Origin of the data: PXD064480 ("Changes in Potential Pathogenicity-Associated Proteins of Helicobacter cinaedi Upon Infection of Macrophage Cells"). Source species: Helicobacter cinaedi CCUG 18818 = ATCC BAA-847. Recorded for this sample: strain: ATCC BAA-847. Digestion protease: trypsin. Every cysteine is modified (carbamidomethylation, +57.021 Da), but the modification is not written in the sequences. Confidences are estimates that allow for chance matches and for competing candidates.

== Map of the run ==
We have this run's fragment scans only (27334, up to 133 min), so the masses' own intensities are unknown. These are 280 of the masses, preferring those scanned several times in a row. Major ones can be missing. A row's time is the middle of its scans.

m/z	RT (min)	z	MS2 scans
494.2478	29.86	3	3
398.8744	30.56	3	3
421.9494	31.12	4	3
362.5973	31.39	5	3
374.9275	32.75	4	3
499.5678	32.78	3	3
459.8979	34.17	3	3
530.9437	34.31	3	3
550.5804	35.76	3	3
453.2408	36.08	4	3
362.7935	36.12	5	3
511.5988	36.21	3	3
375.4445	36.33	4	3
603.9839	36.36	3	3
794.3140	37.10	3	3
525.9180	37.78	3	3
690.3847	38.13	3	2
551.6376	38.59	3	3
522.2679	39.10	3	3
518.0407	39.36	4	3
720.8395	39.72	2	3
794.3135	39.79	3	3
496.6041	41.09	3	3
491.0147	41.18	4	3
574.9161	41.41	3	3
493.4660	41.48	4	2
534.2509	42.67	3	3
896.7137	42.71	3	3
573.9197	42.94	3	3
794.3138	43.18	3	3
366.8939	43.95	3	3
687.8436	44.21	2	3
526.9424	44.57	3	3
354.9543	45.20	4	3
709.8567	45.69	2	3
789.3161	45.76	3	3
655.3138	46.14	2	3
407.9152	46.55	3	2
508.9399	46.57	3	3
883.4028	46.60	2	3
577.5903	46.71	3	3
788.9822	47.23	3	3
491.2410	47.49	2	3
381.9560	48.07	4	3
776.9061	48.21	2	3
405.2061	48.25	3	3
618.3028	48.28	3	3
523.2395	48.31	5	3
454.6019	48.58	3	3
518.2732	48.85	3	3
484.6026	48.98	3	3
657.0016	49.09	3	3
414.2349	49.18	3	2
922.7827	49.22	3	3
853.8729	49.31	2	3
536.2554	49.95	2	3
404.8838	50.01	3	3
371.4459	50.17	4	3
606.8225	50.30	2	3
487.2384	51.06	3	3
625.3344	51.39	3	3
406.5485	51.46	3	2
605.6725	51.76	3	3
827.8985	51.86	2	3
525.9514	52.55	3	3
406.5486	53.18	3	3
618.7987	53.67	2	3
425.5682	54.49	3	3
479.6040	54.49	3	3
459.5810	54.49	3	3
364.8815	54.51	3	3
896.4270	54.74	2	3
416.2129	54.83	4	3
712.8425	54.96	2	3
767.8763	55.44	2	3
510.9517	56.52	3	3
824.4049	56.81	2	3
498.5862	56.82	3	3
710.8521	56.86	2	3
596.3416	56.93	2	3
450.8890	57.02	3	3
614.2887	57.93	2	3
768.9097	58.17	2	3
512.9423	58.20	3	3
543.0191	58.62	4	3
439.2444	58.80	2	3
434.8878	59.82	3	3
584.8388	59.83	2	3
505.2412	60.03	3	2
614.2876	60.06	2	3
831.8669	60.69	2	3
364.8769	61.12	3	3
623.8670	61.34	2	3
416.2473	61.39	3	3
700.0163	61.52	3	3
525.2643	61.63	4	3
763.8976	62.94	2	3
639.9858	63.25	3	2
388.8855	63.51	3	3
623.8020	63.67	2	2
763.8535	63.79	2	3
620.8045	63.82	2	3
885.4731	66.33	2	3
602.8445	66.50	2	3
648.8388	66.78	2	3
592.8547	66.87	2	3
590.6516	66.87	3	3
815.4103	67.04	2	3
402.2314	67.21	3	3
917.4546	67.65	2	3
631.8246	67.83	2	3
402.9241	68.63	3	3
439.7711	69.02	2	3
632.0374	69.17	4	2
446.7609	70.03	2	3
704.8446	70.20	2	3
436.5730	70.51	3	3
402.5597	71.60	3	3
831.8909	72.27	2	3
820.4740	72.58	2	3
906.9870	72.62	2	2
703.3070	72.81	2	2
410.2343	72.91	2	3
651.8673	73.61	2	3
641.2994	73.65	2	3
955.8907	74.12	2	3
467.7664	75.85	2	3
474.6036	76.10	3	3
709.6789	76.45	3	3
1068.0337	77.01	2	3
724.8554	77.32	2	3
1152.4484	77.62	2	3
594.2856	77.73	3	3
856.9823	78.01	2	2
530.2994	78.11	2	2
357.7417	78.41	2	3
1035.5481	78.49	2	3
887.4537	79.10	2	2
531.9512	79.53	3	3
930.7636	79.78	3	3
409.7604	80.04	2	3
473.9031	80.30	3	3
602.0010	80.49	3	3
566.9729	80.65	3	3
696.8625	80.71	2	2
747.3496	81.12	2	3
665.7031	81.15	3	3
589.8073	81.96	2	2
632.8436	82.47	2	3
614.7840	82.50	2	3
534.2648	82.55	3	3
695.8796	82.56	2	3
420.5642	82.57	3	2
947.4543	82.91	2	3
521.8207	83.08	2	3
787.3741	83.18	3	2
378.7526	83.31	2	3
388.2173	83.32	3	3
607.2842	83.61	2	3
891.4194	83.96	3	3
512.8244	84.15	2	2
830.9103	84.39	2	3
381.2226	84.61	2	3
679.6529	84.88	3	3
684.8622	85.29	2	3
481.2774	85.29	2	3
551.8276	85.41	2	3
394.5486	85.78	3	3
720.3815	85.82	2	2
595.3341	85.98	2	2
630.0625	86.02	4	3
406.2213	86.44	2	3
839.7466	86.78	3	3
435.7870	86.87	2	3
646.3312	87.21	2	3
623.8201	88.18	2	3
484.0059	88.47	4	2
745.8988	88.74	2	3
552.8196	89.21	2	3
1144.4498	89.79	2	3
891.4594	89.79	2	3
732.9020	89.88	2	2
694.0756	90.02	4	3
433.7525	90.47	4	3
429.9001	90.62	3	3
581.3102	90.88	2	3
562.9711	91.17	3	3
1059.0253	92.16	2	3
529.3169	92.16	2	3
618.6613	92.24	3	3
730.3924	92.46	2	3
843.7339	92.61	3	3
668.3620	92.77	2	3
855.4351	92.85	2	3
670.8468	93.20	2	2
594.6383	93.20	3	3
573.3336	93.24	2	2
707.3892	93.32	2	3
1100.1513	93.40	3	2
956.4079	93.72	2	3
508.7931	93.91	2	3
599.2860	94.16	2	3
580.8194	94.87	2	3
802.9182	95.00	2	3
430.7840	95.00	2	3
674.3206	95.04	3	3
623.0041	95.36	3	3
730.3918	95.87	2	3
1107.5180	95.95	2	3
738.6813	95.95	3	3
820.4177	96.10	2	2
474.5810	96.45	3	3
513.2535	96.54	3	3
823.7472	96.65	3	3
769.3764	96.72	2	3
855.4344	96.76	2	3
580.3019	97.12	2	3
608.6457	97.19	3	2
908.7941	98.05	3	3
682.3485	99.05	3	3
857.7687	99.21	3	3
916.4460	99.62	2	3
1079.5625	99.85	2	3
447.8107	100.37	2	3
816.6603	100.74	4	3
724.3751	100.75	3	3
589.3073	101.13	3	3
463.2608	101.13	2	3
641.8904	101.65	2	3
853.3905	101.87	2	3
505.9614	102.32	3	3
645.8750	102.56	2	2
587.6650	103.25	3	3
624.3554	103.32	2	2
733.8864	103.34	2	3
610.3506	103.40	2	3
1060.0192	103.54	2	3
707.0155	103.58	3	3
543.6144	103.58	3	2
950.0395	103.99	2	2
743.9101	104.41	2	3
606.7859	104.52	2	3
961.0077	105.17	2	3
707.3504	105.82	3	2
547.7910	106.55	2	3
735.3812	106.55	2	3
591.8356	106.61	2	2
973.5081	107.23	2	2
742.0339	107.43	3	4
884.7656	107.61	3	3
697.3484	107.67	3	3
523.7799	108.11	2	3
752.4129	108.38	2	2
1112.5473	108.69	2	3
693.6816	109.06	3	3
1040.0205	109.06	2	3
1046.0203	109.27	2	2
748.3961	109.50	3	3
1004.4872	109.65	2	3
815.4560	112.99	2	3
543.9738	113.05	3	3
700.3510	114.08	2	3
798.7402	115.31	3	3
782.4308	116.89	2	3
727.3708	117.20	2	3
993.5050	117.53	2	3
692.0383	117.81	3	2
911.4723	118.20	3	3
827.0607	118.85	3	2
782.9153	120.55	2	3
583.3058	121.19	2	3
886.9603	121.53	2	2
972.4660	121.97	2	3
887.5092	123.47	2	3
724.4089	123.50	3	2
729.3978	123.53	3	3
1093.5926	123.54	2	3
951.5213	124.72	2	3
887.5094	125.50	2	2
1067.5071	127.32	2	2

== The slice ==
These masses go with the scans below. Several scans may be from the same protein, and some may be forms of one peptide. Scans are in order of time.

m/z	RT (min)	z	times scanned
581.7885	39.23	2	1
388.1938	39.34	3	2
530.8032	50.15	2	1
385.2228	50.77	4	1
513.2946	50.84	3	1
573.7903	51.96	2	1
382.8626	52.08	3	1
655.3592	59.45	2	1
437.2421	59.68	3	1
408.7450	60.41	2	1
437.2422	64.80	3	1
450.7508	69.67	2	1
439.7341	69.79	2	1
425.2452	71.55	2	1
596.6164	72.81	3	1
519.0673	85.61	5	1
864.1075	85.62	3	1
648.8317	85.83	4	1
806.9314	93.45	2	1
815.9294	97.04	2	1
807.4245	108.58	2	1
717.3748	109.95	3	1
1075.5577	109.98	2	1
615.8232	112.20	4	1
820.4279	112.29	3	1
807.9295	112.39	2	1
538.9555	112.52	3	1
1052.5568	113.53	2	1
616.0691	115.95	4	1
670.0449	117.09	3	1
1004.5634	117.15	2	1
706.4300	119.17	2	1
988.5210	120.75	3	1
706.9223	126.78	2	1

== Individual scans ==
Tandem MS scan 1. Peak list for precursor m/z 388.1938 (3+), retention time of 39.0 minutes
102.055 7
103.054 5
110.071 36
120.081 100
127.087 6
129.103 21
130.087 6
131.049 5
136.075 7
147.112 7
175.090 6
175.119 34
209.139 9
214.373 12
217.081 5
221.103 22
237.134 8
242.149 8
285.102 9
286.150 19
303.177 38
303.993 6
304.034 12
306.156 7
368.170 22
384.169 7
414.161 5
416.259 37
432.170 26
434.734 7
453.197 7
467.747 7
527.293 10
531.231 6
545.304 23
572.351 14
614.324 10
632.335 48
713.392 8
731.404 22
First choice: FM[Oxidation]HVSELQR - 99%
Peak identities: imm. F at 120.081, y5 at 632.335, y2 at 303.177, y3 at 416.259, imm. H at 110.071, y1 at 175.119, b3 at 432.170, y4 at 545.304, y6 at 731.404, b3-CH4SO at 368.170, y2-NH3 at 286.150, y5-H2O at 614.324, y4-H2O at 527.293, int(M[Oxidation]H) at 285.102, int(HV-CO) at 209.139, y6-H2O at 713.392, int(HV) at 237.134, int(LQ) at 242.149, imm. E at 102.055, int(M[Oxidation]HV) at 384.169, y7^2 at 434.734, b4 at 531.231, int(SE) at 217.081, b3-H2O at 414.161

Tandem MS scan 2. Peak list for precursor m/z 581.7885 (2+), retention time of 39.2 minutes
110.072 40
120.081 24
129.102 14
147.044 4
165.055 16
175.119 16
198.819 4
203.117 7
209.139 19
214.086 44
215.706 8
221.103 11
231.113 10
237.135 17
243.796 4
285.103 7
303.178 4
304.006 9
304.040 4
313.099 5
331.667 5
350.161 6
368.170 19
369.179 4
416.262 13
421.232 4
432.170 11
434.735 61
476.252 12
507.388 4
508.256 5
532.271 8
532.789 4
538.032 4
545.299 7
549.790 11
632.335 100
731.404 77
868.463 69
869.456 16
The same neutral mass as scan 1, in a different charge state and at about the same time. The peaks in common include that scan's b3, y1, y2, y3, y4, y5, y6 and y7^2.
First choice: FM[Oxidation]HVSELQR - 99%
Peak identities: y5 at 632.335, y6 at 731.404, y7 at 868.463, y7^2 at 434.735, imm. H at 110.072, imm. F at 120.081, b3-CH4SO at 368.170, int(HV-CO) at 209.139, int(HV) at 237.135, y1 at 175.119, y3 at 416.262, y8-CH4SO^2 at 476.252, b3 at 432.170, prec-CH4SO^2 at 549.790, b2-CH4SO at 231.113, int(M[Oxidation]H) at 285.103, y4 at 545.299, y8^2 at 508.256, y2 at 303.178

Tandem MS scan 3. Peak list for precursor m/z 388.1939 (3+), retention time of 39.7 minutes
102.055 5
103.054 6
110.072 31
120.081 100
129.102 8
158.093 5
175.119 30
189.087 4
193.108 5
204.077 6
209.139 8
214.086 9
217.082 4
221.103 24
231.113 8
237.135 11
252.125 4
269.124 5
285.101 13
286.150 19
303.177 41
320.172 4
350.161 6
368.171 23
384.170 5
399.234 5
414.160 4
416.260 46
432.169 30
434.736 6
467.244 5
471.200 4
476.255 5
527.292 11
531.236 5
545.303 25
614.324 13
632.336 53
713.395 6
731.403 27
The same precursor as scan 1. Recurring here: that scan's b4, y1, y2, y3, y4, y5, y6 and y7^2.
First choice: FM[Oxidation]HVSELQR - 99%
Peak identities: imm. F at 120.081, y5 at 632.336, y3 at 416.260, y2 at 303.177, imm. H at 110.072, y1 at 175.119, b3 at 432.169, y6 at 731.403, y4 at 545.303, b3-CH4SO at 368.171, y2-NH3 at 286.150, y5-H2O at 614.324, int(M[Oxidation]H) at 285.101, int(HV) at 237.135, y4-H2O at 527.292, int(HV-CO) at 209.139, b2-CH4SO at 231.113, y7^2 at 434.736, y6-H2O at 713.395, imm. E at 102.055, int(M[Oxidation]HV) at 384.170, b4 at 531.236, y1-NH3 at 158.093, y3-NH3 at 399.234, int(M[Oxidation]HVS) at 471.200, b3-H2O at 414.160, int(SE) at 217.082, int(SE-CO) at 189.087

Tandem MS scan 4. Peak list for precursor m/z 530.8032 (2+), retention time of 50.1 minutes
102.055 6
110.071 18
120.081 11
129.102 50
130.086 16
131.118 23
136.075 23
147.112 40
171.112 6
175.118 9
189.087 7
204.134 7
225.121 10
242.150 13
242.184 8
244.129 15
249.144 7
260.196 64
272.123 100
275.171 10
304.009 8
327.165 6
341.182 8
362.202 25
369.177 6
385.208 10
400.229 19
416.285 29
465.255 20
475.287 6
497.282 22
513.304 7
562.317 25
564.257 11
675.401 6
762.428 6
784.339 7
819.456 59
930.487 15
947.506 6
First choice: IQGSISISGAK - 99%
Peak identities: y9 at 819.456, y1-H2O at 129.102, y1 at 147.112, y6 at 562.317, y4 at 362.202, y10-H2O^2 at 465.255, y1-NH3 at 130.086, y10-NH3 at 930.487, b2 at 242.150, b2-NH3 at 225.121, y3 at 275.171, y8 at 762.428, y5 at 475.287, y7 at 675.401, y10 at 947.506, b4-NH3 at 369.177

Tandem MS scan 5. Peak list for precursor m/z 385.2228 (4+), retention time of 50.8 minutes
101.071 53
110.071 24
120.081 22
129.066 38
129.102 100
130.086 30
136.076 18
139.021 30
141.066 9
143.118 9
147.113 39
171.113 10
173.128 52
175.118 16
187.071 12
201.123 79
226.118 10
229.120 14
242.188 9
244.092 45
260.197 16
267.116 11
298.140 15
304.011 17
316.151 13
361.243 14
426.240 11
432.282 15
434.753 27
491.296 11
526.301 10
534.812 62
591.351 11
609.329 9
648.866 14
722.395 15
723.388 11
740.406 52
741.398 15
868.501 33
First choice: LGADISLKGNHATIK - 99%
Peak identities: y1-H2O at 129.102, int(IS) at 201.123, y10^2 at 534.812, int(GA-CO) at 101.071, int(IS-CO) at 173.128, y7 at 740.406, int(GAD) at 244.092, y1 at 147.113, int(GA) at 129.066, y8 at 868.501, y1-NH3 at 130.086, y8^2 at 434.753, imm. H at 110.071, y2 at 260.197, y7-H2O at 722.395, int(DIS-H2O) at 298.140, y4 at 432.282, y3 at 361.243, y12^2 at 648.866, int(DI) at 229.120, int(DIS) at 316.151, int(AD) at 187.071, y9^2 at 491.296, y8-NH3^2 at 426.240, y11^2 at 591.351, y10-NH3^2 at 526.301, b2 at 171.113, a2 at 143.118, y2-H2O at 242.188

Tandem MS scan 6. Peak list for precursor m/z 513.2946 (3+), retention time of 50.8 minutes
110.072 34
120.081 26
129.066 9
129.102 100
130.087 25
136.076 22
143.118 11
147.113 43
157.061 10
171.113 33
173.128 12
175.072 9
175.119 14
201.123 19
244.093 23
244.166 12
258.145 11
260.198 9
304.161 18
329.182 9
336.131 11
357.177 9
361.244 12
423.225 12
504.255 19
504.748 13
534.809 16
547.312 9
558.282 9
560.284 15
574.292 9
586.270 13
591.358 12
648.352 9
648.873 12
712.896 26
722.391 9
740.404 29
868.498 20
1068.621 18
Same neutral mass as scan 5, in a different charge state and at about the same time. The peaks in common include scan 5's y1, y2, y3, y7, y8, y10^2, y11^2 and y12^2.
First choice: LGADISLKGNHATIK - 99%
Peak identities: y1-H2O at 129.102, y1 at 147.113, imm. H at 110.072, b2 at 171.113, y7 at 740.404, y14^2 at 712.896, y1-NH3 at 130.087, int(GAD) at 244.093, y8 at 868.498, int(IS) at 201.123, y10 at 1068.621, y10^2 at 534.809, y11^2 at 591.358, y3 at 361.244, y12^2 at 648.873, int(IS-CO) at 173.128, a2 at 143.118, int(GA) at 129.066, y7-H2O at 722.391, y2 at 260.198, a4 at 329.182, b4 at 357.177

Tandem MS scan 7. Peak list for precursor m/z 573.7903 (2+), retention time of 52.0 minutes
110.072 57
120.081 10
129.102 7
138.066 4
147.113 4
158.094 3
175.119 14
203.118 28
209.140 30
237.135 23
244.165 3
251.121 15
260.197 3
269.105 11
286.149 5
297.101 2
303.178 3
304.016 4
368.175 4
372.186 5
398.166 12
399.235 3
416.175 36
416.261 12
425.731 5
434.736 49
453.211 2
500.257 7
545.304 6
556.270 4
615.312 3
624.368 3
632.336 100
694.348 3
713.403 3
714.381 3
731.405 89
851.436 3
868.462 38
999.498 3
Relative to scan 1, the neutral mass is about 15.99 Da lighter. Recurring here: scan 1's y1, y2, y3, y4, y5, y6 and y7^2. Moved by the same mass: scan 1's b3 to 416.175.
First choice: FMHVSELQR - 99%
Peak identities: y5 at 632.336, y6 at 731.405, imm. H at 110.072, y7^2 at 434.736, y7 at 868.462, b3 at 416.175, int(HV-CO) at 209.140, int(HV) at 237.135, a2 at 251.121, y1 at 175.119, b3-H2O at 398.166, y3 at 416.261, int(MH) at 269.105, imm. F at 120.081, y8^2 at 500.257, y4 at 545.304, y2-NH3 at 286.149, y7-H2O^2 at 425.731, int(MHV) at 368.175, y1-NH3 at 158.094, y8 at 999.498, y2 at 303.178, y6-NH3 at 714.381, y5-NH3 at 615.312, y7-NH3 at 851.436, y3-NH3 at 399.235, int(HVSE) at 453.211

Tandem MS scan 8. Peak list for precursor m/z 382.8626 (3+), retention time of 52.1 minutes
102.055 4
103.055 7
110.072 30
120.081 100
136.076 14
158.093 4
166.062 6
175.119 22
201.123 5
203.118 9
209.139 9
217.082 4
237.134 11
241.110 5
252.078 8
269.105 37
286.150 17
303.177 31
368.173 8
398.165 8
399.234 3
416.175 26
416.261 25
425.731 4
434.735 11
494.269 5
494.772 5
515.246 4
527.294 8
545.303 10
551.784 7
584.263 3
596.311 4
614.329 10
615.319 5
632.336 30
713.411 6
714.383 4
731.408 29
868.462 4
The same neutral mass as scan 7, at another charge and at about the same time. The peaks in common include that scan's y1, y2, y3, y4, y5, y6, y7 and y7^2.
First choice: FMHVSELQR - 99%
Peak identities: imm. F at 120.081, int(MH) at 269.105, y2 at 303.177, y5 at 632.336, imm. H at 110.072, y6 at 731.408, b3 at 416.175, y3 at 416.261, y1 at 175.119, y2-NH3 at 286.150, int(HV) at 237.134, y7^2 at 434.735, y4 at 545.303, y5-H2O at 614.329, int(HV-CO) at 209.139, y4-H2O at 527.294, int(MHV) at 368.173, b3-H2O at 398.165, int(MH-CO) at 241.110, imm. E at 102.055, y1-NH3 at 158.093, b4 at 515.246, y7-H2O^2 at 425.731, y7 at 868.462, y6-NH3 at 714.383, int(SE) at 217.082, y3-NH3 at 399.234, b5-H2O at 584.263

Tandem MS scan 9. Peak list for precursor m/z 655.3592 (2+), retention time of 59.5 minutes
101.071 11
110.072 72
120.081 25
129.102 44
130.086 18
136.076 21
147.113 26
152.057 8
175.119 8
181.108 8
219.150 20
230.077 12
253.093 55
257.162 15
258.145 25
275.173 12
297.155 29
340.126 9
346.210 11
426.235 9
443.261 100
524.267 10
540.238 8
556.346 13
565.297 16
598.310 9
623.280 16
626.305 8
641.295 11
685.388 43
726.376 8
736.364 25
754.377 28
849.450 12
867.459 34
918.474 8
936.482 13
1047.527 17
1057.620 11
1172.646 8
First choice: HDSSLTLLPAQK - 99%
Peak identities: y4 at 443.261, imm. H at 110.072, b2 at 253.093, y1-H2O at 129.102, b8 at 867.459, int(PAQ) at 297.155, b7 at 754.377, y1 at 147.113, y2-NH3 at 258.145, b7-H2O at 736.364, y1-NH3 at 130.086, b6-H2O at 623.280, y2-H2O at 257.162, y5 at 556.346, b8-H2O at 849.450, y2 at 275.173, imm. Q at 101.071, b6 at 641.295, y10 at 1057.620, y3 at 346.210, y4-NH3 at 426.235, b3 at 340.126, b5 at 540.238, y11 at 1172.646, a7 at 726.376

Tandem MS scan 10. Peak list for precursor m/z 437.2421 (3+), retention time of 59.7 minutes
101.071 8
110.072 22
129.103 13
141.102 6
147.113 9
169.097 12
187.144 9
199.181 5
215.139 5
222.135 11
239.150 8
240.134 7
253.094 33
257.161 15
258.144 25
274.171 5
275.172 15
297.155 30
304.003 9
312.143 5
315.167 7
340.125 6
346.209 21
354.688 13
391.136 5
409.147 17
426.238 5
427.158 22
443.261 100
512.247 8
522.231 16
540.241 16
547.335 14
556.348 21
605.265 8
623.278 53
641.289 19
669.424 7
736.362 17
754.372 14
The same neutral mass as scan 9, at another charge and at about the same time. Recurring here: scan 9's b5, b6, b7, y1, y2, y3, y4 and y5.
First choice: HDSSLTLLPAQK - 99%
Peak identities: y4 at 443.261, b6-H2O at 623.278, b2 at 253.094, int(PAQ) at 297.155, y2-NH3 at 258.144, imm. H at 110.072, b4 at 427.158, y5 at 556.348, y3 at 346.209, b6 at 641.289, b7-H2O at 736.362, b4-H2O at 409.147, b5 at 540.241, b5-H2O at 522.231, y2 at 275.172, y2-H2O at 257.161, b7 at 754.372, y1-H2O at 129.103, int(PA) at 169.097, y4^2 at 222.135, int(LT-CO) at 187.144, y1 at 147.113, imm. Q at 101.071, a5 at 512.247, y6 at 669.424, b3 at 340.125, int(PA-CO) at 141.102, int(LT) at 215.139, y4-NH3 at 426.238, b6-H2O^2 at 312.143

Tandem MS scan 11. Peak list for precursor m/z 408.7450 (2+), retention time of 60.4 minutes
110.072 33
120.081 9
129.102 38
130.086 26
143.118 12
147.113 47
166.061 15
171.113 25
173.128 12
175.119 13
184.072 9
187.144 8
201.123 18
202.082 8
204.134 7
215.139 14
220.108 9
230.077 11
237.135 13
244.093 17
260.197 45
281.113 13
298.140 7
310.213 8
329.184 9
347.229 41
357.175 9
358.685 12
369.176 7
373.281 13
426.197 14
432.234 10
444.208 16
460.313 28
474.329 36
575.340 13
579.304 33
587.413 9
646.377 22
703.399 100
Relative to scan 6, the neutral mass is about 721.39 Da lighter. The peaks in common include scan 6's b2, b4, y1 and y2. Shifted by that mass: that scan's y10 to 347.229 (y3 here).
First choice: LGADISLK - 99%
Peak identities: y7 at 703.399, y1 at 147.113, y2 at 260.197, y3 at 347.229, y1-H2O at 129.102, y4 at 460.313, y1-NH3 at 130.086, b2 at 171.113, y6 at 646.377, int(IS) at 201.123, int(GAD) at 244.093, y5 at 575.340, a2 at 143.118, int(IS-CO) at 173.128, a4 at 329.184, b4 at 357.175

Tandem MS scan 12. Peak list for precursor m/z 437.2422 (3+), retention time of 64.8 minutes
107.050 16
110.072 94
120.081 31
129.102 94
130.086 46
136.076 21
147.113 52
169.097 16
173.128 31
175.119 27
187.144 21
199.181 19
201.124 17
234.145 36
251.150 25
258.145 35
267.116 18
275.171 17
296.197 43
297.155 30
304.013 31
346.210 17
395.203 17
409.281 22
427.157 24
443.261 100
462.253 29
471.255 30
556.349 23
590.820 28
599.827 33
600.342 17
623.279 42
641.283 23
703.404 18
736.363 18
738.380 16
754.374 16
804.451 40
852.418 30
The same precursor as scan 10, but 5 min later. The peaks in common include scan 10's b4, b6, b7, y1, y2, y3, y4 and y5.
First choice: HDSSLTLLPAQK - 99%
Peak identities: y4 at 443.261, imm. H at 110.072, y1-H2O at 129.102, y1 at 147.113, y1-NH3 at 130.086, b6-H2O at 623.279, y2-NH3 at 258.145, int(SL-CO) at 173.128, int(PAQ) at 297.155, b4 at 427.157, y5 at 556.349, b6 at 641.283, b7-H2O at 736.363, int(SL) at 201.124, y3 at 346.210, y2 at 275.171, b7 at 754.374, int(PA) at 169.097

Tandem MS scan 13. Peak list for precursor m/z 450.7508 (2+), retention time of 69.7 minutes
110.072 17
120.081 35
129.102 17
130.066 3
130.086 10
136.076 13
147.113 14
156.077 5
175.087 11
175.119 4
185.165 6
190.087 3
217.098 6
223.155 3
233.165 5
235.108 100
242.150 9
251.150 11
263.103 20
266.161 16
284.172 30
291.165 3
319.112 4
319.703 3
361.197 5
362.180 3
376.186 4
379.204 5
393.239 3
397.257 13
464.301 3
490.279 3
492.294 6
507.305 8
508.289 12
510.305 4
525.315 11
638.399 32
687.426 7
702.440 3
First choice: DFLQIHK - 99%
Peak identities: a2 at 235.108, imm. F at 120.081, y5 at 638.399, y2 at 284.172, b2 at 263.103, imm. H at 110.072, y1-H2O at 129.102, y2-H2O at 266.161, y1 at 147.113, y3 at 397.257, y4-NH3 at 508.289, int(IH) at 251.150, y4 at 525.315, y1-NH3 at 130.086, int(LQ) at 242.150, y4-H2O at 507.305, int(LQIH) at 492.294, b3 at 376.186, y5^2 at 319.703, int(IH-CO) at 223.155, y6^2 at 393.239

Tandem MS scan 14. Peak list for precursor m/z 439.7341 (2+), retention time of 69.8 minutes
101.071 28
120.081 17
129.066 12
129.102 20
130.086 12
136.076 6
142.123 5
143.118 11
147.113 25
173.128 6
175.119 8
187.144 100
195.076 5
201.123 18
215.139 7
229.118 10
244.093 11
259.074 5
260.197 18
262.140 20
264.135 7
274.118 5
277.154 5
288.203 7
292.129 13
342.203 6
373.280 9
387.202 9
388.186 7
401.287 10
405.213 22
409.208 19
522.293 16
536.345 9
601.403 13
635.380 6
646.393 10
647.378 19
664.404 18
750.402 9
First choice: GADILFDK - 99%
Peak identities: a2 at 101.071, y1 at 147.113, y1-H2O at 129.102, y2 at 262.140, y3 at 409.208, imm. F at 120.081, y4 at 522.293, y1-NH3 at 130.086, b2 at 129.066, b3 at 244.093, y6 at 750.402, y5 at 635.380, int(DIL) at 342.203

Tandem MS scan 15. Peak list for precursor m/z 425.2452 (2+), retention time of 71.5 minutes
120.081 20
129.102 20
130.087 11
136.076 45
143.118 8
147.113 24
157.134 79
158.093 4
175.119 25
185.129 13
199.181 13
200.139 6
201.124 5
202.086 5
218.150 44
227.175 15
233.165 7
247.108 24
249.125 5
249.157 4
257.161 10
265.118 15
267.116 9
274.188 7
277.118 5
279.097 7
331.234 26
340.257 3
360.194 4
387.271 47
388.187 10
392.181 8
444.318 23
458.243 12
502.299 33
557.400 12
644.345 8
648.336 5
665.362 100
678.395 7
First choice: AIYDIVR - 99%
Peak identities: y5 at 665.362, a2 at 157.134, y3 at 387.271, imm. Y at 136.076, y4 at 502.299, y1 at 175.119, b2 at 185.129, y2-NH3 at 257.161, int(IYD) at 392.181, int(YD) at 279.097, y2 at 274.188, y5-NH3 at 648.336, y1-NH3 at 158.093

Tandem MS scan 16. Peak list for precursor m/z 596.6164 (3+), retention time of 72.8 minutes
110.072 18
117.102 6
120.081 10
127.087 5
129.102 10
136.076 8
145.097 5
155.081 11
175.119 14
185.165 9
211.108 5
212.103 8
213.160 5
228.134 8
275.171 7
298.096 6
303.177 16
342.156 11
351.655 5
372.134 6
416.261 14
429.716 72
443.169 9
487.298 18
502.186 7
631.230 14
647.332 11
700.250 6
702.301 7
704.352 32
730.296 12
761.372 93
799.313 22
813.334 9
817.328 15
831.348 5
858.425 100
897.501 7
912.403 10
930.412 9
First choice: FGHCEVSLPGGCAIGAR - 99%
Peak identities: y9 at 858.425, y8 at 761.372, y9^2 at 429.716, y7 at 704.352, b7-H2O at 799.313, y5 at 487.298, imm. H at 110.072, y3 at 303.177, b7 at 817.328, y4 at 416.261, y1 at 175.119, b5 at 631.230, b6 at 730.296, int(PG) at 155.081, y6 at 647.332, b3 at 342.156, b8-H2O at 912.403, imm. F at 120.081, b8 at 930.412, int(PGGCA) at 443.169, int(PGG) at 212.103, b4 at 502.186, a6 at 702.301, int(HC) at 298.096, int(PGGC) at 372.134, int(PG-CO) at 127.087

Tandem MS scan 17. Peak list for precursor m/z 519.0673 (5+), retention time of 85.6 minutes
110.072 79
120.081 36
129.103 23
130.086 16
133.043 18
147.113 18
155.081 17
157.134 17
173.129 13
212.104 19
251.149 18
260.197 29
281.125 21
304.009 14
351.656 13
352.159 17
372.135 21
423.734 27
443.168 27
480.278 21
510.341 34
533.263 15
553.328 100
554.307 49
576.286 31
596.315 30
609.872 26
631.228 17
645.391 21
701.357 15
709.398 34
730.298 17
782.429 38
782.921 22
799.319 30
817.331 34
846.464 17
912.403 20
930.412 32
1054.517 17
First choice: FGHCEVSLPGGCAIGARPVDLHIK via the M+1 peak - 90%
Peak identities: y10^2 at 553.328, imm. H at 110.072, y16^3 at 554.307, y15^2 at 782.429, imm. F at 120.081, b7 at 817.331, y4 at 510.341, b8 at 930.412, b7-H2O at 799.319, y2 at 260.197, int(PGGCA) at 443.168, y11^2 at 609.872, y1-H2O at 129.103, y12^2 at 645.391, int(PGGC) at 372.135, b8-H2O at 912.403, int(PGG) at 212.104, imm. C(cam) at 133.043, int(LH) at 251.149, y1 at 147.113, b5 at 631.228, b6 at 730.298, int(PG) at 155.081, y1-NH3 at 130.086

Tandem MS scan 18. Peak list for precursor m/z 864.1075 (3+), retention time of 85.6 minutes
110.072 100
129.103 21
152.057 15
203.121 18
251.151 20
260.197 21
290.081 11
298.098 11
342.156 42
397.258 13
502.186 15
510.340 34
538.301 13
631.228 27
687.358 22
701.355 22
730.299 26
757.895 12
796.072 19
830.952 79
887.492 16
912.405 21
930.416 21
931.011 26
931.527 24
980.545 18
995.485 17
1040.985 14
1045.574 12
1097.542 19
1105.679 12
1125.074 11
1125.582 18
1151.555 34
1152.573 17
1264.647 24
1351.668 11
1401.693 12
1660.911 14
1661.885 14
Against scan 16, this peptide measures about 802.47 Da heavier. Recurring here: scan 16's b3, b4, b5, b6 and b8. Moved by the same mass, divided by the ion's charge: that scan's y9 to 1660.911 (y16 here), y9^2 to 830.952 (y16^2 here).
First choice: FGHCEVSLPGGCAIGARPVDLHIK - 90%
Peak identities: imm. H at 110.072, y16^2 at 830.952, b3 at 342.156, y4 at 510.340, b5 at 631.228, b6 at 730.299, y18^2 at 931.011, y1-H2O at 129.103, b8-H2O at 912.405, y2 at 260.197, b8 at 930.416, int(LH) at 251.151, b21^2 at 1097.542, y22^3 at 796.072, y21^2 M+1 at 1125.582, y19^2 at 980.545, y17^2 at 887.492, b4 at 502.186, y16 at 1660.911, b20^2 at 1040.985, y3 at 397.258, int(HC) at 298.098, y21^2 at 1125.074, int(CE) at 290.081

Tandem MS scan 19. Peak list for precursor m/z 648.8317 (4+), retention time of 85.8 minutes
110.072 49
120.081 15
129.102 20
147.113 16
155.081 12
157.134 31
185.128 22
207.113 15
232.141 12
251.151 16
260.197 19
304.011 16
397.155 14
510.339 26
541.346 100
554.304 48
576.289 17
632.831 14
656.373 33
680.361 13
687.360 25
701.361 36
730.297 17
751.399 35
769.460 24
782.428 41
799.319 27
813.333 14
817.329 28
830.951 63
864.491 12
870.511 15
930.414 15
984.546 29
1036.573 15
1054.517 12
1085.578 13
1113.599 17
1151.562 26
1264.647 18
First choice: FGHCEVSLPGGCAIGARPVDLHIK via the M+2 peak - 90%
Peak identities: y16^2 at 830.951, imm. H at 110.072, y16^3 at 554.304, y15^2 at 782.428, b7 at 817.329, b7-H2O at 799.319, y4 at 510.339, y1-H2O at 129.102, y2 at 260.197, b6 at 730.297, y1 at 147.113, b8 at 930.414, imm. F at 120.081

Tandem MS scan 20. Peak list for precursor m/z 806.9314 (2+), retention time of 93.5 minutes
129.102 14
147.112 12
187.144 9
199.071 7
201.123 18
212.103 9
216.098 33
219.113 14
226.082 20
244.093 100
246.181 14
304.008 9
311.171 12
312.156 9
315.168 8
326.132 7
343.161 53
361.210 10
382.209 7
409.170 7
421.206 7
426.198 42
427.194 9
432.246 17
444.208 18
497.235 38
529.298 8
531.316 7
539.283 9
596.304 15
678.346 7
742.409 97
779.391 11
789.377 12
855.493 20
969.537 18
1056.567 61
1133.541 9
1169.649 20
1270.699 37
First choice: NEVTISNLPNVADVK - 99%
Peak identities: b2 at 244.093, y7 at 742.409, y10 at 1056.567, b3 at 343.161, b4-H2O at 426.198, int(PNVAD) at 497.235, y12 at 1270.699, a2 at 216.098, b2-H2O at 226.082, y8 at 855.493, y11 at 1169.649, b4 at 444.208, y9 at 969.537, int(VT) at 201.123, y4 at 432.246, int(PNVADV) at 596.304, y1-H2O at 129.102, y2 at 246.181, int(PNV) at 311.171, y1 at 147.112, y3 at 361.210, int(PN) at 212.103, b5-H2O at 539.283, a3 at 315.168, y5 at 531.316, int(PNVA) at 382.209, b3-NH3 at 326.132

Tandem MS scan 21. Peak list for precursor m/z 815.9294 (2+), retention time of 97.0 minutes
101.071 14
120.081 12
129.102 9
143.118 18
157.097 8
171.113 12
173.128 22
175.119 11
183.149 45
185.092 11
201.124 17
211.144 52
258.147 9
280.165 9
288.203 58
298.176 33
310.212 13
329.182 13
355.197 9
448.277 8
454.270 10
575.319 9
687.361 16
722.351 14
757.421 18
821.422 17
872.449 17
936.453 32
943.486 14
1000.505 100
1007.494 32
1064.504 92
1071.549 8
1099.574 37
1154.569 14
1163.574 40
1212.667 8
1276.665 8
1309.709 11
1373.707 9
First choice: GISPLVGADVM[Oxidation]ATDLR - 99%
Peak identities: y10-CH4SO at 1000.505, y10 at 1064.504, y2 at 288.203, int(PL) at 211.144, int(PL-CO) at 183.149, y11 at 1163.574, y11-CH4SO at 1099.574, int(ISP) at 298.176, y8 at 936.453, y9 at 1007.494, int(IS-CO) at 173.128, a2 at 143.118, y7-CH4SO at 757.421, y8-CH4SO at 872.449, y7 at 821.422, int(IS) at 201.124, y13^2 at 687.361, y9-CH4SO at 943.486, y6 at 722.351, int(PLV) at 310.212, b2 at 171.113, int(SP) at 185.092, y1 at 175.119, y13-CH4SO at 1309.709, b3 at 258.147, int(ISP-H2O) at 280.165, y5 at 575.319, y13 at 1373.707, int(VG-CO) at 129.102, b4 at 355.197, y12 at 1276.665, y12-CH4SO at 1212.667, int(VG) at 157.097

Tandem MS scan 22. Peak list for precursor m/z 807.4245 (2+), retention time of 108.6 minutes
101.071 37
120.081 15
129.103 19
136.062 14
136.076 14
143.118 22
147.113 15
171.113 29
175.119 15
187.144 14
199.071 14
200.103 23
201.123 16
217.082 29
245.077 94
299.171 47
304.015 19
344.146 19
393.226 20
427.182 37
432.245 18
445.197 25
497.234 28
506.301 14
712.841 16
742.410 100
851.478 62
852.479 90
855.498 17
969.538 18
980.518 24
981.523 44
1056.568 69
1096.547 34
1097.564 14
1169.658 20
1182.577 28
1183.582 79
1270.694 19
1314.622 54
Compared with scan 20, this peptide measures about 0.99 Da heavier. The peaks in common include scan 20's y1, y4, y7, y8, y9, y10, y11 and y12. Shifted by that mass: scan 20's b2 to 245.077, b3 to 344.146, b4 to 445.197.
First choice: N[Deamidated]EVTISNLPNVADVK - 98%
Peak identities: y7 at 742.410, b2 at 245.077, y10 at 1056.568, b4-H2O at 427.182, a2 at 217.082, int(PNVAD) at 497.234, b4 at 445.197, y11 at 1169.658, y1-H2O at 129.103, b3 at 344.146, y12 at 1270.694, y4 at 432.245, y9 at 969.538, y8 at 855.498, y1 at 147.113

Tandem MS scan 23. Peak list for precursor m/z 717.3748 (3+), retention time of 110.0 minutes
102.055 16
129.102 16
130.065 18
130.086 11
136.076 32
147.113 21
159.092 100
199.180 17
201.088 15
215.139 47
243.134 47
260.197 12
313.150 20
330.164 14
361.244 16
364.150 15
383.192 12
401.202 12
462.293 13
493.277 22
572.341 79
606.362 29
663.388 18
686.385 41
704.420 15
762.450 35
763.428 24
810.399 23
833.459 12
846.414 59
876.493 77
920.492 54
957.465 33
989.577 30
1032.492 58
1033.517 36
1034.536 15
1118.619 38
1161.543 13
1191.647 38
First choice: LLEHLGVNLEWCNPNTLK - 98%
Peak identities: imm. W at 159.092, y5 at 572.341, b8 at 876.493, y7 at 846.414, y8 at 1032.492, int(TL) at 215.139, y6 at 686.385, b10 at 1118.619, b7 at 762.450, b9 at 989.577, b5 at 606.362, b4 at 493.277, y1 at 147.113, int(PNT) at 313.150, b6 at 663.388, a2 at 199.180, y1-H2O at 129.102, y3 at 361.244, imm. E at 102.055, y9 at 1161.543, y2 at 260.197, y1-NH3 at 130.086
Probably mixed in: IESALSELETTLK/2 at m/z 717.39, with b2 at 243.134, b3 at 330.164, b4 at 401.202, y4 at 462.293, y6 at 704.420, y7 at 833.459, y8 at 920.492, y11 at 1191.647

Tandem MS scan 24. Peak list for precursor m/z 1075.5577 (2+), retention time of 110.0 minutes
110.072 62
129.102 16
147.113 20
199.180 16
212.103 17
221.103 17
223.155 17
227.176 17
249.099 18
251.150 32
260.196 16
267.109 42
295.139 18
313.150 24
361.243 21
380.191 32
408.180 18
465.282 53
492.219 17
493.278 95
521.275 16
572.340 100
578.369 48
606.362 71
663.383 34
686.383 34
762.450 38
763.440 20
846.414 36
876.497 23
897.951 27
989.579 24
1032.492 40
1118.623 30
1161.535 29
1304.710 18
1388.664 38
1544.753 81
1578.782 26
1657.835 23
The same neutral mass as scan 23, at another charge and at about the same time. Recurring here: that scan's y1, y2, y3, y5, y6, y7, y8 and y9.
First choice: LLEHLGVNLEWCNPNTLK - 99%
Peak identities: y5 at 572.340, b4 at 493.278, y13 at 1544.753, b5 at 606.362, imm. H at 110.072, a4 at 465.282, a5 at 578.369, int(EH) at 267.109, y8 at 1032.492, b7 at 762.450, y11 at 1388.664, y7 at 846.414, y6 at 686.383, b6 at 663.383, int(HL) at 251.150, int(LEH) at 380.191, b10 at 1118.623, y9 at 1161.535, y15^2 at 897.951, b13 at 1578.782, b9 at 989.579, int(PNT) at 313.150, y14 at 1657.835, b8 at 876.497, y3 at 361.243, y1 at 147.113, b11 at 1304.710, int(EH-H2O) at 249.099, int(PNT-H2O) at 295.139, int(NP) at 212.103, int(HL-CO) at 223.155, b2 at 227.176, y2 at 260.196, a2 at 199.180, y1-H2O at 129.102

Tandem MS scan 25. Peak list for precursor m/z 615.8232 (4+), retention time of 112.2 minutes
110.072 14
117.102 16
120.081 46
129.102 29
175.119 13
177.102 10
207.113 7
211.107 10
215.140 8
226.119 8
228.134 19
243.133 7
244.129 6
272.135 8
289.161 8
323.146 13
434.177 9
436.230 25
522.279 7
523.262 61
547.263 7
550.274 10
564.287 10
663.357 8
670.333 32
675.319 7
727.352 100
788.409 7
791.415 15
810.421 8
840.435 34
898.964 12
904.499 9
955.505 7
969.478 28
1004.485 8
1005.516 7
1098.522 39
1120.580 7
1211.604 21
First choice: VQNAHLGAITDKLEEIGFSFNR via the M+1 peak - 99%
Peak identities: y6 at 727.352, y4 at 523.262, imm. F at 120.081, y9 at 1098.522, y7 at 840.435, y5 at 670.333, y8 at 969.478, y3 at 436.230, y10 at 1211.604, b2 at 228.134, b8 at 791.415, imm. H at 110.072, y1 at 175.119, int(NAH) at 323.146, y16^2 at 898.964, b5 at 550.274, b2-NH3 at 211.107, b9 at 904.499, b6 at 663.357, y2 at 289.161, b15^2 at 810.421, int(IT) at 215.140, y2-NH3 at 272.135, b11 at 1120.580, y17^2 at 955.505, a5 at 522.279, int(LE) at 243.133, int(DK) at 244.129

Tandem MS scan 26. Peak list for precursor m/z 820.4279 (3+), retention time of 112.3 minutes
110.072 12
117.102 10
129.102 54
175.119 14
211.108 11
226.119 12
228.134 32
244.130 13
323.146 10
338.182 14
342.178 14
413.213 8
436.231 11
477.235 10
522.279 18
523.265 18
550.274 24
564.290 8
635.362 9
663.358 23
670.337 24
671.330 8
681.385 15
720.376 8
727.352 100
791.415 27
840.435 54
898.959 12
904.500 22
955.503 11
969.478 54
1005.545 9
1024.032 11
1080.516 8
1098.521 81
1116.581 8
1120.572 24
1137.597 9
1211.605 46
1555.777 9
First choice: VQNAHLGAITDKLEEIGFSFNR - 99%
Peak identities: y6 at 727.352, y9 at 1098.521, y8 at 969.478, y7 at 840.435, y10 at 1211.605, b2 at 228.134, b8 at 791.415, b11 at 1120.572, y5 at 670.337, b5 at 550.274, b6 at 663.358, b9 at 904.500, y4 at 523.265, a5 at 522.279, b13^2 at 681.385, y1 at 175.119, b3 at 342.178, int(DK) at 244.130, y16^2 at 898.959, imm. H at 110.072, y17^2 at 955.503, y3 at 436.231, b2-NH3 at 211.108, y18^2 at 1024.032, int(NAH) at 323.146, a6 at 635.362, b10 at 1005.545, y13 at 1555.777, y9-H2O at 1080.516, y20^2 at 1116.581, b4 at 413.213, b7 at 720.376

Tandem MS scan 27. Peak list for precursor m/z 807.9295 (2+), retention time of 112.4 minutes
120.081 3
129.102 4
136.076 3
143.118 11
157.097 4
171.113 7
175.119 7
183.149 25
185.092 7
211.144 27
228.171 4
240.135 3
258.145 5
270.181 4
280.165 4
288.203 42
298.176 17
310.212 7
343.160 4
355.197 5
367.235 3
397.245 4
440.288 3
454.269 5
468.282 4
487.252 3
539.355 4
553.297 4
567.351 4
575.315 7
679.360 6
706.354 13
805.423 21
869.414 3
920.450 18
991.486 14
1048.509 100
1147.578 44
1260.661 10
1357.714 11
Compared with scan 21, this peptide measures about 16.00 Da lighter. Shared peaks include that scan's b2, b3, b4, y1, y2 and y5. Moved by the same mass: that scan's y6 to 706.354, y7 to 805.423, y8 to 920.450, y9 to 991.486, y10 to 1048.509.
First choice: GISPLVGADVMATDLR - 99%
Peak identities: y10 at 1048.509, y11 at 1147.578, y2 at 288.203, int(PL) at 211.144, int(PL-CO) at 183.149, y7 at 805.423, y8 at 920.450, int(ISP) at 298.176, y9 at 991.486, y6 at 706.354, y13 at 1357.714, a2 at 143.118, y12 at 1260.661, int(PLV) at 310.212, y5 at 575.315, int(SP) at 185.092, b2 at 171.113, y1 at 175.119, y13^2 at 679.360, b4 at 355.197, b3 at 258.145, int(SPLV) at 397.245, int(ISP-H2O) at 280.165, int(VG) at 157.097, int(VG-CO) at 129.102, int(VGAD) at 343.160, int(LVG) at 270.181, a6 at 539.355, b5 at 468.282, int(PLVGAD) at 553.297, b6 at 567.351, int(PLVG) at 367.235, a5 at 440.288, y4-NH3 at 487.252, b3-H2O at 240.135

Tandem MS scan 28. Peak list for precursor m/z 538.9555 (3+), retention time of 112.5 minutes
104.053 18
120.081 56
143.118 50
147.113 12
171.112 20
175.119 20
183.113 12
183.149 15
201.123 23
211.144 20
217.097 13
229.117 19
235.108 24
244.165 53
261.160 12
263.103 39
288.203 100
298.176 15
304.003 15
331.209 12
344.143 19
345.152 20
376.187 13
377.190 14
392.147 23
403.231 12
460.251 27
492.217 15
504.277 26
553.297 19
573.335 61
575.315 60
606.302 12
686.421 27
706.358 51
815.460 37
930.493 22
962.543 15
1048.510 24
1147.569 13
Same neutral mass as scan 27, at another charge and at about the same time. Recurring here: scan 27's b2, y1, y2, y5, y6, y10 and y11.
First choice: GISPLVGADVMATDLR - 99%
Peak identities: y2 at 288.203, y5 at 575.315, y6 at 706.358, a2 at 143.118, y4 at 504.277, y10 at 1048.510, y1 at 175.119, b2 at 171.112, int(PLVGAD) at 553.297, imm. M at 104.053, int(ISP) at 298.176, y11 at 1147.569, y3 at 403.231

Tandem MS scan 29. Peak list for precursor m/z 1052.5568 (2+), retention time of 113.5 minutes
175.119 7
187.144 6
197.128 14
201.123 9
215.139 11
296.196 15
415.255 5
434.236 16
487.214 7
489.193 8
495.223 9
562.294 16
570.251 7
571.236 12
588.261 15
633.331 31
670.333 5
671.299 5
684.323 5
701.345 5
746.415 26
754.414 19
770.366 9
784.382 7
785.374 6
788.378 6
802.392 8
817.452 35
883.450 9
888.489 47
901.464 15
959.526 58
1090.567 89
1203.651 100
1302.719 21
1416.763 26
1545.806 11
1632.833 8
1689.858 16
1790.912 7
First choice: ITVTGSENVIMAAALAQGTTR - 99%
Peak identities: y12 at 1203.651, y11 at 1090.567, y10 at 959.526, y9 at 888.489, y8 at 817.452, y6 at 633.331, y7 at 746.415, y14 at 1416.763, y13 at 1302.719, y5 at 562.294, y17 at 1689.858, y4 at 434.236, b3-H2O at 296.196, b9 at 901.464, b2-H2O at 197.128, b2 at 215.139, y15 at 1545.806, b9-H2O at 883.450, int(TV) at 201.123, y16 at 1632.833, b8 at 802.392, y18 at 1790.912, b8-H2O at 784.382, y1 at 175.119, b8-NH3 at 785.374, a2 at 187.144, b4 at 415.255

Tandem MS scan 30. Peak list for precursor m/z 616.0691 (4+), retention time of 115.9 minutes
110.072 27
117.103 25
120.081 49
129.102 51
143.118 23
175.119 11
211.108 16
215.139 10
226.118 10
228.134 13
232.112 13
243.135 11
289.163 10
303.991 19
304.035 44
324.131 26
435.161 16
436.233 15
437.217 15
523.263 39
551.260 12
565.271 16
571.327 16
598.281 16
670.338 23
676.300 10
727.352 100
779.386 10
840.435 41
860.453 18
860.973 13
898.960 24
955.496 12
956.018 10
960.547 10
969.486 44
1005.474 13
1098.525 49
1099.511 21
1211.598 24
First choice: VQN[Deamidated]AHLGAITDKLEEIGFSFNR via the M+1 peak - 90%
Peak identities: y6 at 727.352, imm. F at 120.081, y9 at 1098.525, y8 at 969.486, y7 at 840.435, y4 at 523.263, imm. H at 110.072, int(N[Deamidated]AH) at 324.131, y16^2 at 898.960, y10 at 1211.598, y5 at 670.338, b2-NH3 at 211.108, y3 at 436.233, int(N[Deamidated]AHL) at 437.217, b2 at 228.134, b5 at 551.260, y17^2 at 955.496, int(LE) at 243.135, y1 at 175.119, int(IT) at 215.139, y2 at 289.163

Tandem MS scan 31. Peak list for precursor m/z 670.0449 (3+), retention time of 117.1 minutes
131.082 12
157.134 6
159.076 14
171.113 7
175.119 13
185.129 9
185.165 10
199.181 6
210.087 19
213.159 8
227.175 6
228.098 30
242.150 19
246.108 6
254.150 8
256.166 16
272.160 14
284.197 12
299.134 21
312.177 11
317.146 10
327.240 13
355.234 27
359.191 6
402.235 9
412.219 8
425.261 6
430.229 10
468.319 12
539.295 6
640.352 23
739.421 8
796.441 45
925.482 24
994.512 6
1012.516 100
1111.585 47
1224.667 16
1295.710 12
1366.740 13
First choice: ASSALIVAALVSEGVTNIHR - 99%
Peak identities: y9 at 1012.516, y10 at 1111.585, y7 at 796.441, b3-H2O at 228.098, int(IVAA) at 355.234, y8 at 925.482, y5 at 640.352, b4-H2O at 299.134, int(VAA) at 242.150, y11 at 1224.667, int(AAL) at 256.166, int(SAL) at 272.160, b2 at 159.076, y1 at 175.119, y13 at 1366.740, a2 at 131.082, int(IVA) at 284.197, y12 at 1295.710, y2 at 312.177, b5 at 430.229, int(IV-CO) at 185.165, b4 at 317.146, int(AL) at 185.129, a5 at 402.235, int(IV) at 213.159, b5-H2O at 412.219, y6 at 739.421, int(SAL-H2O) at 254.150, int(VA) at 171.113, int(LI-CO) at 199.181, int(SSAL) at 359.191, int(LI) at 227.175, b3 at 246.108, y9-H2O at 994.512, int(AL-CO) at 157.134, y3 at 425.261

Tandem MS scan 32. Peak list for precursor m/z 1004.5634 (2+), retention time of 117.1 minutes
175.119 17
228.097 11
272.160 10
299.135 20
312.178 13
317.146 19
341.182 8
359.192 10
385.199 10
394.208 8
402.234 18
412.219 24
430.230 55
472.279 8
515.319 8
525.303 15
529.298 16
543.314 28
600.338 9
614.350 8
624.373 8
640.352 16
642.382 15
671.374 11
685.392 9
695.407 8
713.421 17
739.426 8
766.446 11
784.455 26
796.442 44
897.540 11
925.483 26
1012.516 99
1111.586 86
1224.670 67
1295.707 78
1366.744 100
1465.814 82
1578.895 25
Same neutral mass as scan 31, at another charge and at about the same time. Recurring here: scan 31's y6, y7, y8, y9, y10, y11, y12 and y13.
First choice: ASSALIVAALVSEGVTNIHR - 99%
Peak identities: y13 at 1366.744, y9 at 1012.516, y10 at 1111.586, y14 at 1465.814, y12 at 1295.707, y11 at 1224.670, b5 at 430.230, y7 at 796.442, b6 at 543.314, y8 at 925.483, b9 at 784.455, y15 at 1578.895, b5-H2O at 412.219, b4-H2O at 299.135, b4 at 317.146, a5 at 402.234, y1 at 175.119, b8 at 713.421, y5 at 640.352, b7 at 642.382, b6-H2O at 525.303, y2 at 312.178, b10 at 897.540, b3-H2O at 228.097, b9-H2O at 766.446, int(SSAL) at 359.192, int(SAL) at 272.160, b8-H2O at 695.407, a6 at 515.319, b7-H2O at 624.373, y6 at 739.426

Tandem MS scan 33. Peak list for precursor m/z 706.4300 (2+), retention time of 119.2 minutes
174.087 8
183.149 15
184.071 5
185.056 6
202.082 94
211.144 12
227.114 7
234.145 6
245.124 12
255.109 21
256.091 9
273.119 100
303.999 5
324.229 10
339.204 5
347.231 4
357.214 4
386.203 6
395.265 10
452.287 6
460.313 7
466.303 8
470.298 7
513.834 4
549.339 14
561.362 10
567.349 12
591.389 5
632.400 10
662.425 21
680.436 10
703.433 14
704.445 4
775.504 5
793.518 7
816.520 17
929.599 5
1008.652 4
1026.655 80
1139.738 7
First choice: NSALPILAATLLSK - 99%
Peak identities: b3 at 273.119, b2 at 202.082, y10 at 1026.655, b3-H2O at 255.109, y8 at 816.520, int(LP-CO) at 183.149, y7 at 703.433, int(LP) at 211.144, int(PILAAT) at 567.349, a3 at 245.124, int(LPI) at 324.229, int(ALPI) at 395.265, y6 at 632.400, y5 at 561.362, b3-NH3 at 256.091, a2 at 174.087, int(PILAA) at 466.303, y4 at 460.313, y11 at 1139.738, b2-NH3 at 185.056, b4 at 386.203, y2 at 234.145, b2-H2O at 184.071, y9 at 929.599, y10-H2O at 1008.652, y10^2 at 513.834, y3 at 347.231, int(LAAT) at 357.214

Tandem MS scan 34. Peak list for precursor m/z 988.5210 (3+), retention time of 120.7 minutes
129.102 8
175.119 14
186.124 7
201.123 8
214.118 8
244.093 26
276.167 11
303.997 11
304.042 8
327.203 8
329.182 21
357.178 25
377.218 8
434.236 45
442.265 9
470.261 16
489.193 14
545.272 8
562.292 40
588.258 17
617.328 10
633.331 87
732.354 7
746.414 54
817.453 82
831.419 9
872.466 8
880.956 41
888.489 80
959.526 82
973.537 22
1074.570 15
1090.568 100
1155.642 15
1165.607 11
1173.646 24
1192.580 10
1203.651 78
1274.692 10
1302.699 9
Relative to scan 29, the neutral mass is about 859.44 Da heavier. Recurring here: that scan's y5, y6, y7, y8, y9, y10, y11 and y12. Shifted by that mass: that scan's b4 to 1274.692 (b12 here).
First choice: GADILFDKITVTGSENVIMAAALAQGTTR - 99%
Peak identities: y11 at 1090.568, y6 at 633.331, y8 at 817.453, y10 at 959.526, y9 at 888.489, y12 at 1203.651, y7 at 746.414, y4 at 434.236, b17^2 at 880.956, y5 at 562.292, b3 at 244.093, b4 at 357.178, b11 at 1173.646, b9 at 973.537, a4 at 329.182, b5 at 470.261, b11-H2O at 1155.642, y1 at 175.119, y2 at 276.167, y23-NH3^2 at 1165.607, b12 at 1274.692, b6 at 617.328, b16^2 at 831.419, a5 at 442.265, y5-NH3 at 545.272, y3 at 377.218, int(NV) at 214.118, int(TV) at 201.123, int(NVI) at 327.203, b7 at 732.354, int(NV-CO) at 186.124

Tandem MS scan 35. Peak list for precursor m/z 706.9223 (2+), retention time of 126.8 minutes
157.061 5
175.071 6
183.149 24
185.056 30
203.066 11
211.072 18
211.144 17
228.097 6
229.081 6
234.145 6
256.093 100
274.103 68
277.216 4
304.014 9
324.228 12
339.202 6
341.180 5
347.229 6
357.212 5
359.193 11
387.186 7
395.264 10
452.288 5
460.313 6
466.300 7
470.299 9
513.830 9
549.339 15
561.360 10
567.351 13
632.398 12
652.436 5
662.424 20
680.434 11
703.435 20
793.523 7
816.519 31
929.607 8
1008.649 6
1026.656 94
Relative to scan 33, this peptide measures about 0.98 Da heavier. The peaks in common include scan 33's y4, y5, y6, y7, y8, y9, y10 and y10^2. Shifted by that mass: scan 33's b2 to 203.066, b3 to 274.103, b4 to 387.186.
First choice: N[Deamidated]SALPILAATLLSK - 98%
Peak identities: b3-H2O at 256.093, y10 at 1026.656, b3 at 274.103, y8 at 816.519, b2-H2O at 185.056, int(LP-CO) at 183.149, y7 at 703.435, int(LP) at 211.144, int(PILAAT) at 567.351, y6 at 632.398, int(LPI) at 324.228, a4 at 359.193, b2 at 203.066, int(ALPI) at 395.264, y5 at 561.360, y10^2 at 513.830, y9 at 929.607, b4 at 387.186, int(PILAA) at 466.300, y4 at 460.313, y3 at 347.229, a2 at 175.071, y2 at 234.145, y10-H2O at 1008.649, int(LAAT) at 357.212

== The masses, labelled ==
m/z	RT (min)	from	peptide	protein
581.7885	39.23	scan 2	FM[Oxidation]HVSELQR	murA
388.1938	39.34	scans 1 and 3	FM[Oxidation]HVSELQR	murA
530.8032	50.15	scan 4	IQGSISISGAK	murA
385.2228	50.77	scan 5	LGADISLKGNHATIK	murA
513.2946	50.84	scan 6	LGADISLKGNHATIK	murA
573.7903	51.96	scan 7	FMHVSELQR	murA
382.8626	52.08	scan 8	FMHVSELQR	murA
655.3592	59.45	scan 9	HDSSLTLLPAQK	murA
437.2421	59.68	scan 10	HDSSLTLLPAQK	murA
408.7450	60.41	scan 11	LGADISLK	murA
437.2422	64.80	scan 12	HDSSLTLLPAQK	murA
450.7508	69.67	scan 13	DFLQIHK	murA
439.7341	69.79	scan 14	GADILFDK	murA
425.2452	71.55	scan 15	AIYDIVR	murA
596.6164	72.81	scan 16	FGHCEVSLPGGCAIGAR	murA
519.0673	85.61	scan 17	FGHCEVSLPGGCAIGARPVDLHIK via the M+1 peak	murA
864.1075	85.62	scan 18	FGHCEVSLPGGCAIGARPVDLHIK	murA
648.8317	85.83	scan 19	FGHCEVSLPGGCAIGARPVDLHIK via the M+2 peak	murA
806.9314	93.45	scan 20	NEVTISNLPNVADVK	murA
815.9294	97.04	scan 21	GISPLVGADVM[Oxidation]ATDLR	murA
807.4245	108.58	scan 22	N[Deamidated]EVTISNLPNVADVK	murA
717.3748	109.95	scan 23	LLEHLGVNLEWCNPNTLK	murA
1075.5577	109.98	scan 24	LLEHLGVNLEWCNPNTLK	murA
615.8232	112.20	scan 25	VQNAHLGAITDKLEEIGFSFNR via the M+1 peak	murA
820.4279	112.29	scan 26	VQNAHLGAITDKLEEIGFSFNR	murA
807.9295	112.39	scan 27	GISPLVGADVMATDLR	murA
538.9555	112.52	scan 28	GISPLVGADVMATDLR	murA
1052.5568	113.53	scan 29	ITVTGSENVIMAAALAQGTTR	murA
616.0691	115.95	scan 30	VQN[Deamidated]AHLGAITDKLEEIGFSFNR via the M+1 peak	murA
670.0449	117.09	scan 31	ASSALIVAALVSEGVTNIHR	murA
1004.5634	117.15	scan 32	ASSALIVAALVSEGVTNIHR	murA
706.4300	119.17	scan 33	NSALPILAATLLSK	murA
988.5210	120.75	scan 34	GADILFDKITVTGSENVIMAAALAQGTTR	murA
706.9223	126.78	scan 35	N[Deamidated]SALPILAATLLSK	murA

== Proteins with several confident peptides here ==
- Scans 1, 2, 3, 4, 5, 6, 7, 8, 9, 10, 11, 12, 13, 14, 15, 16, 17, 18, 19, 20, 21, 22, 23, 24, 25, 26, 27, 28, 29, 30, 31, 32, 33, 34 and 35: 18 peptides of UDP-N-acetylglucosamine 1-carboxyvinyltransferase (murA, A0AAI8MMJ4). These scans cover residues 2-8, 12-51, 56-73, 84-90, 106-129, 155-183, 258-291 and 335-394 of its 421 residues.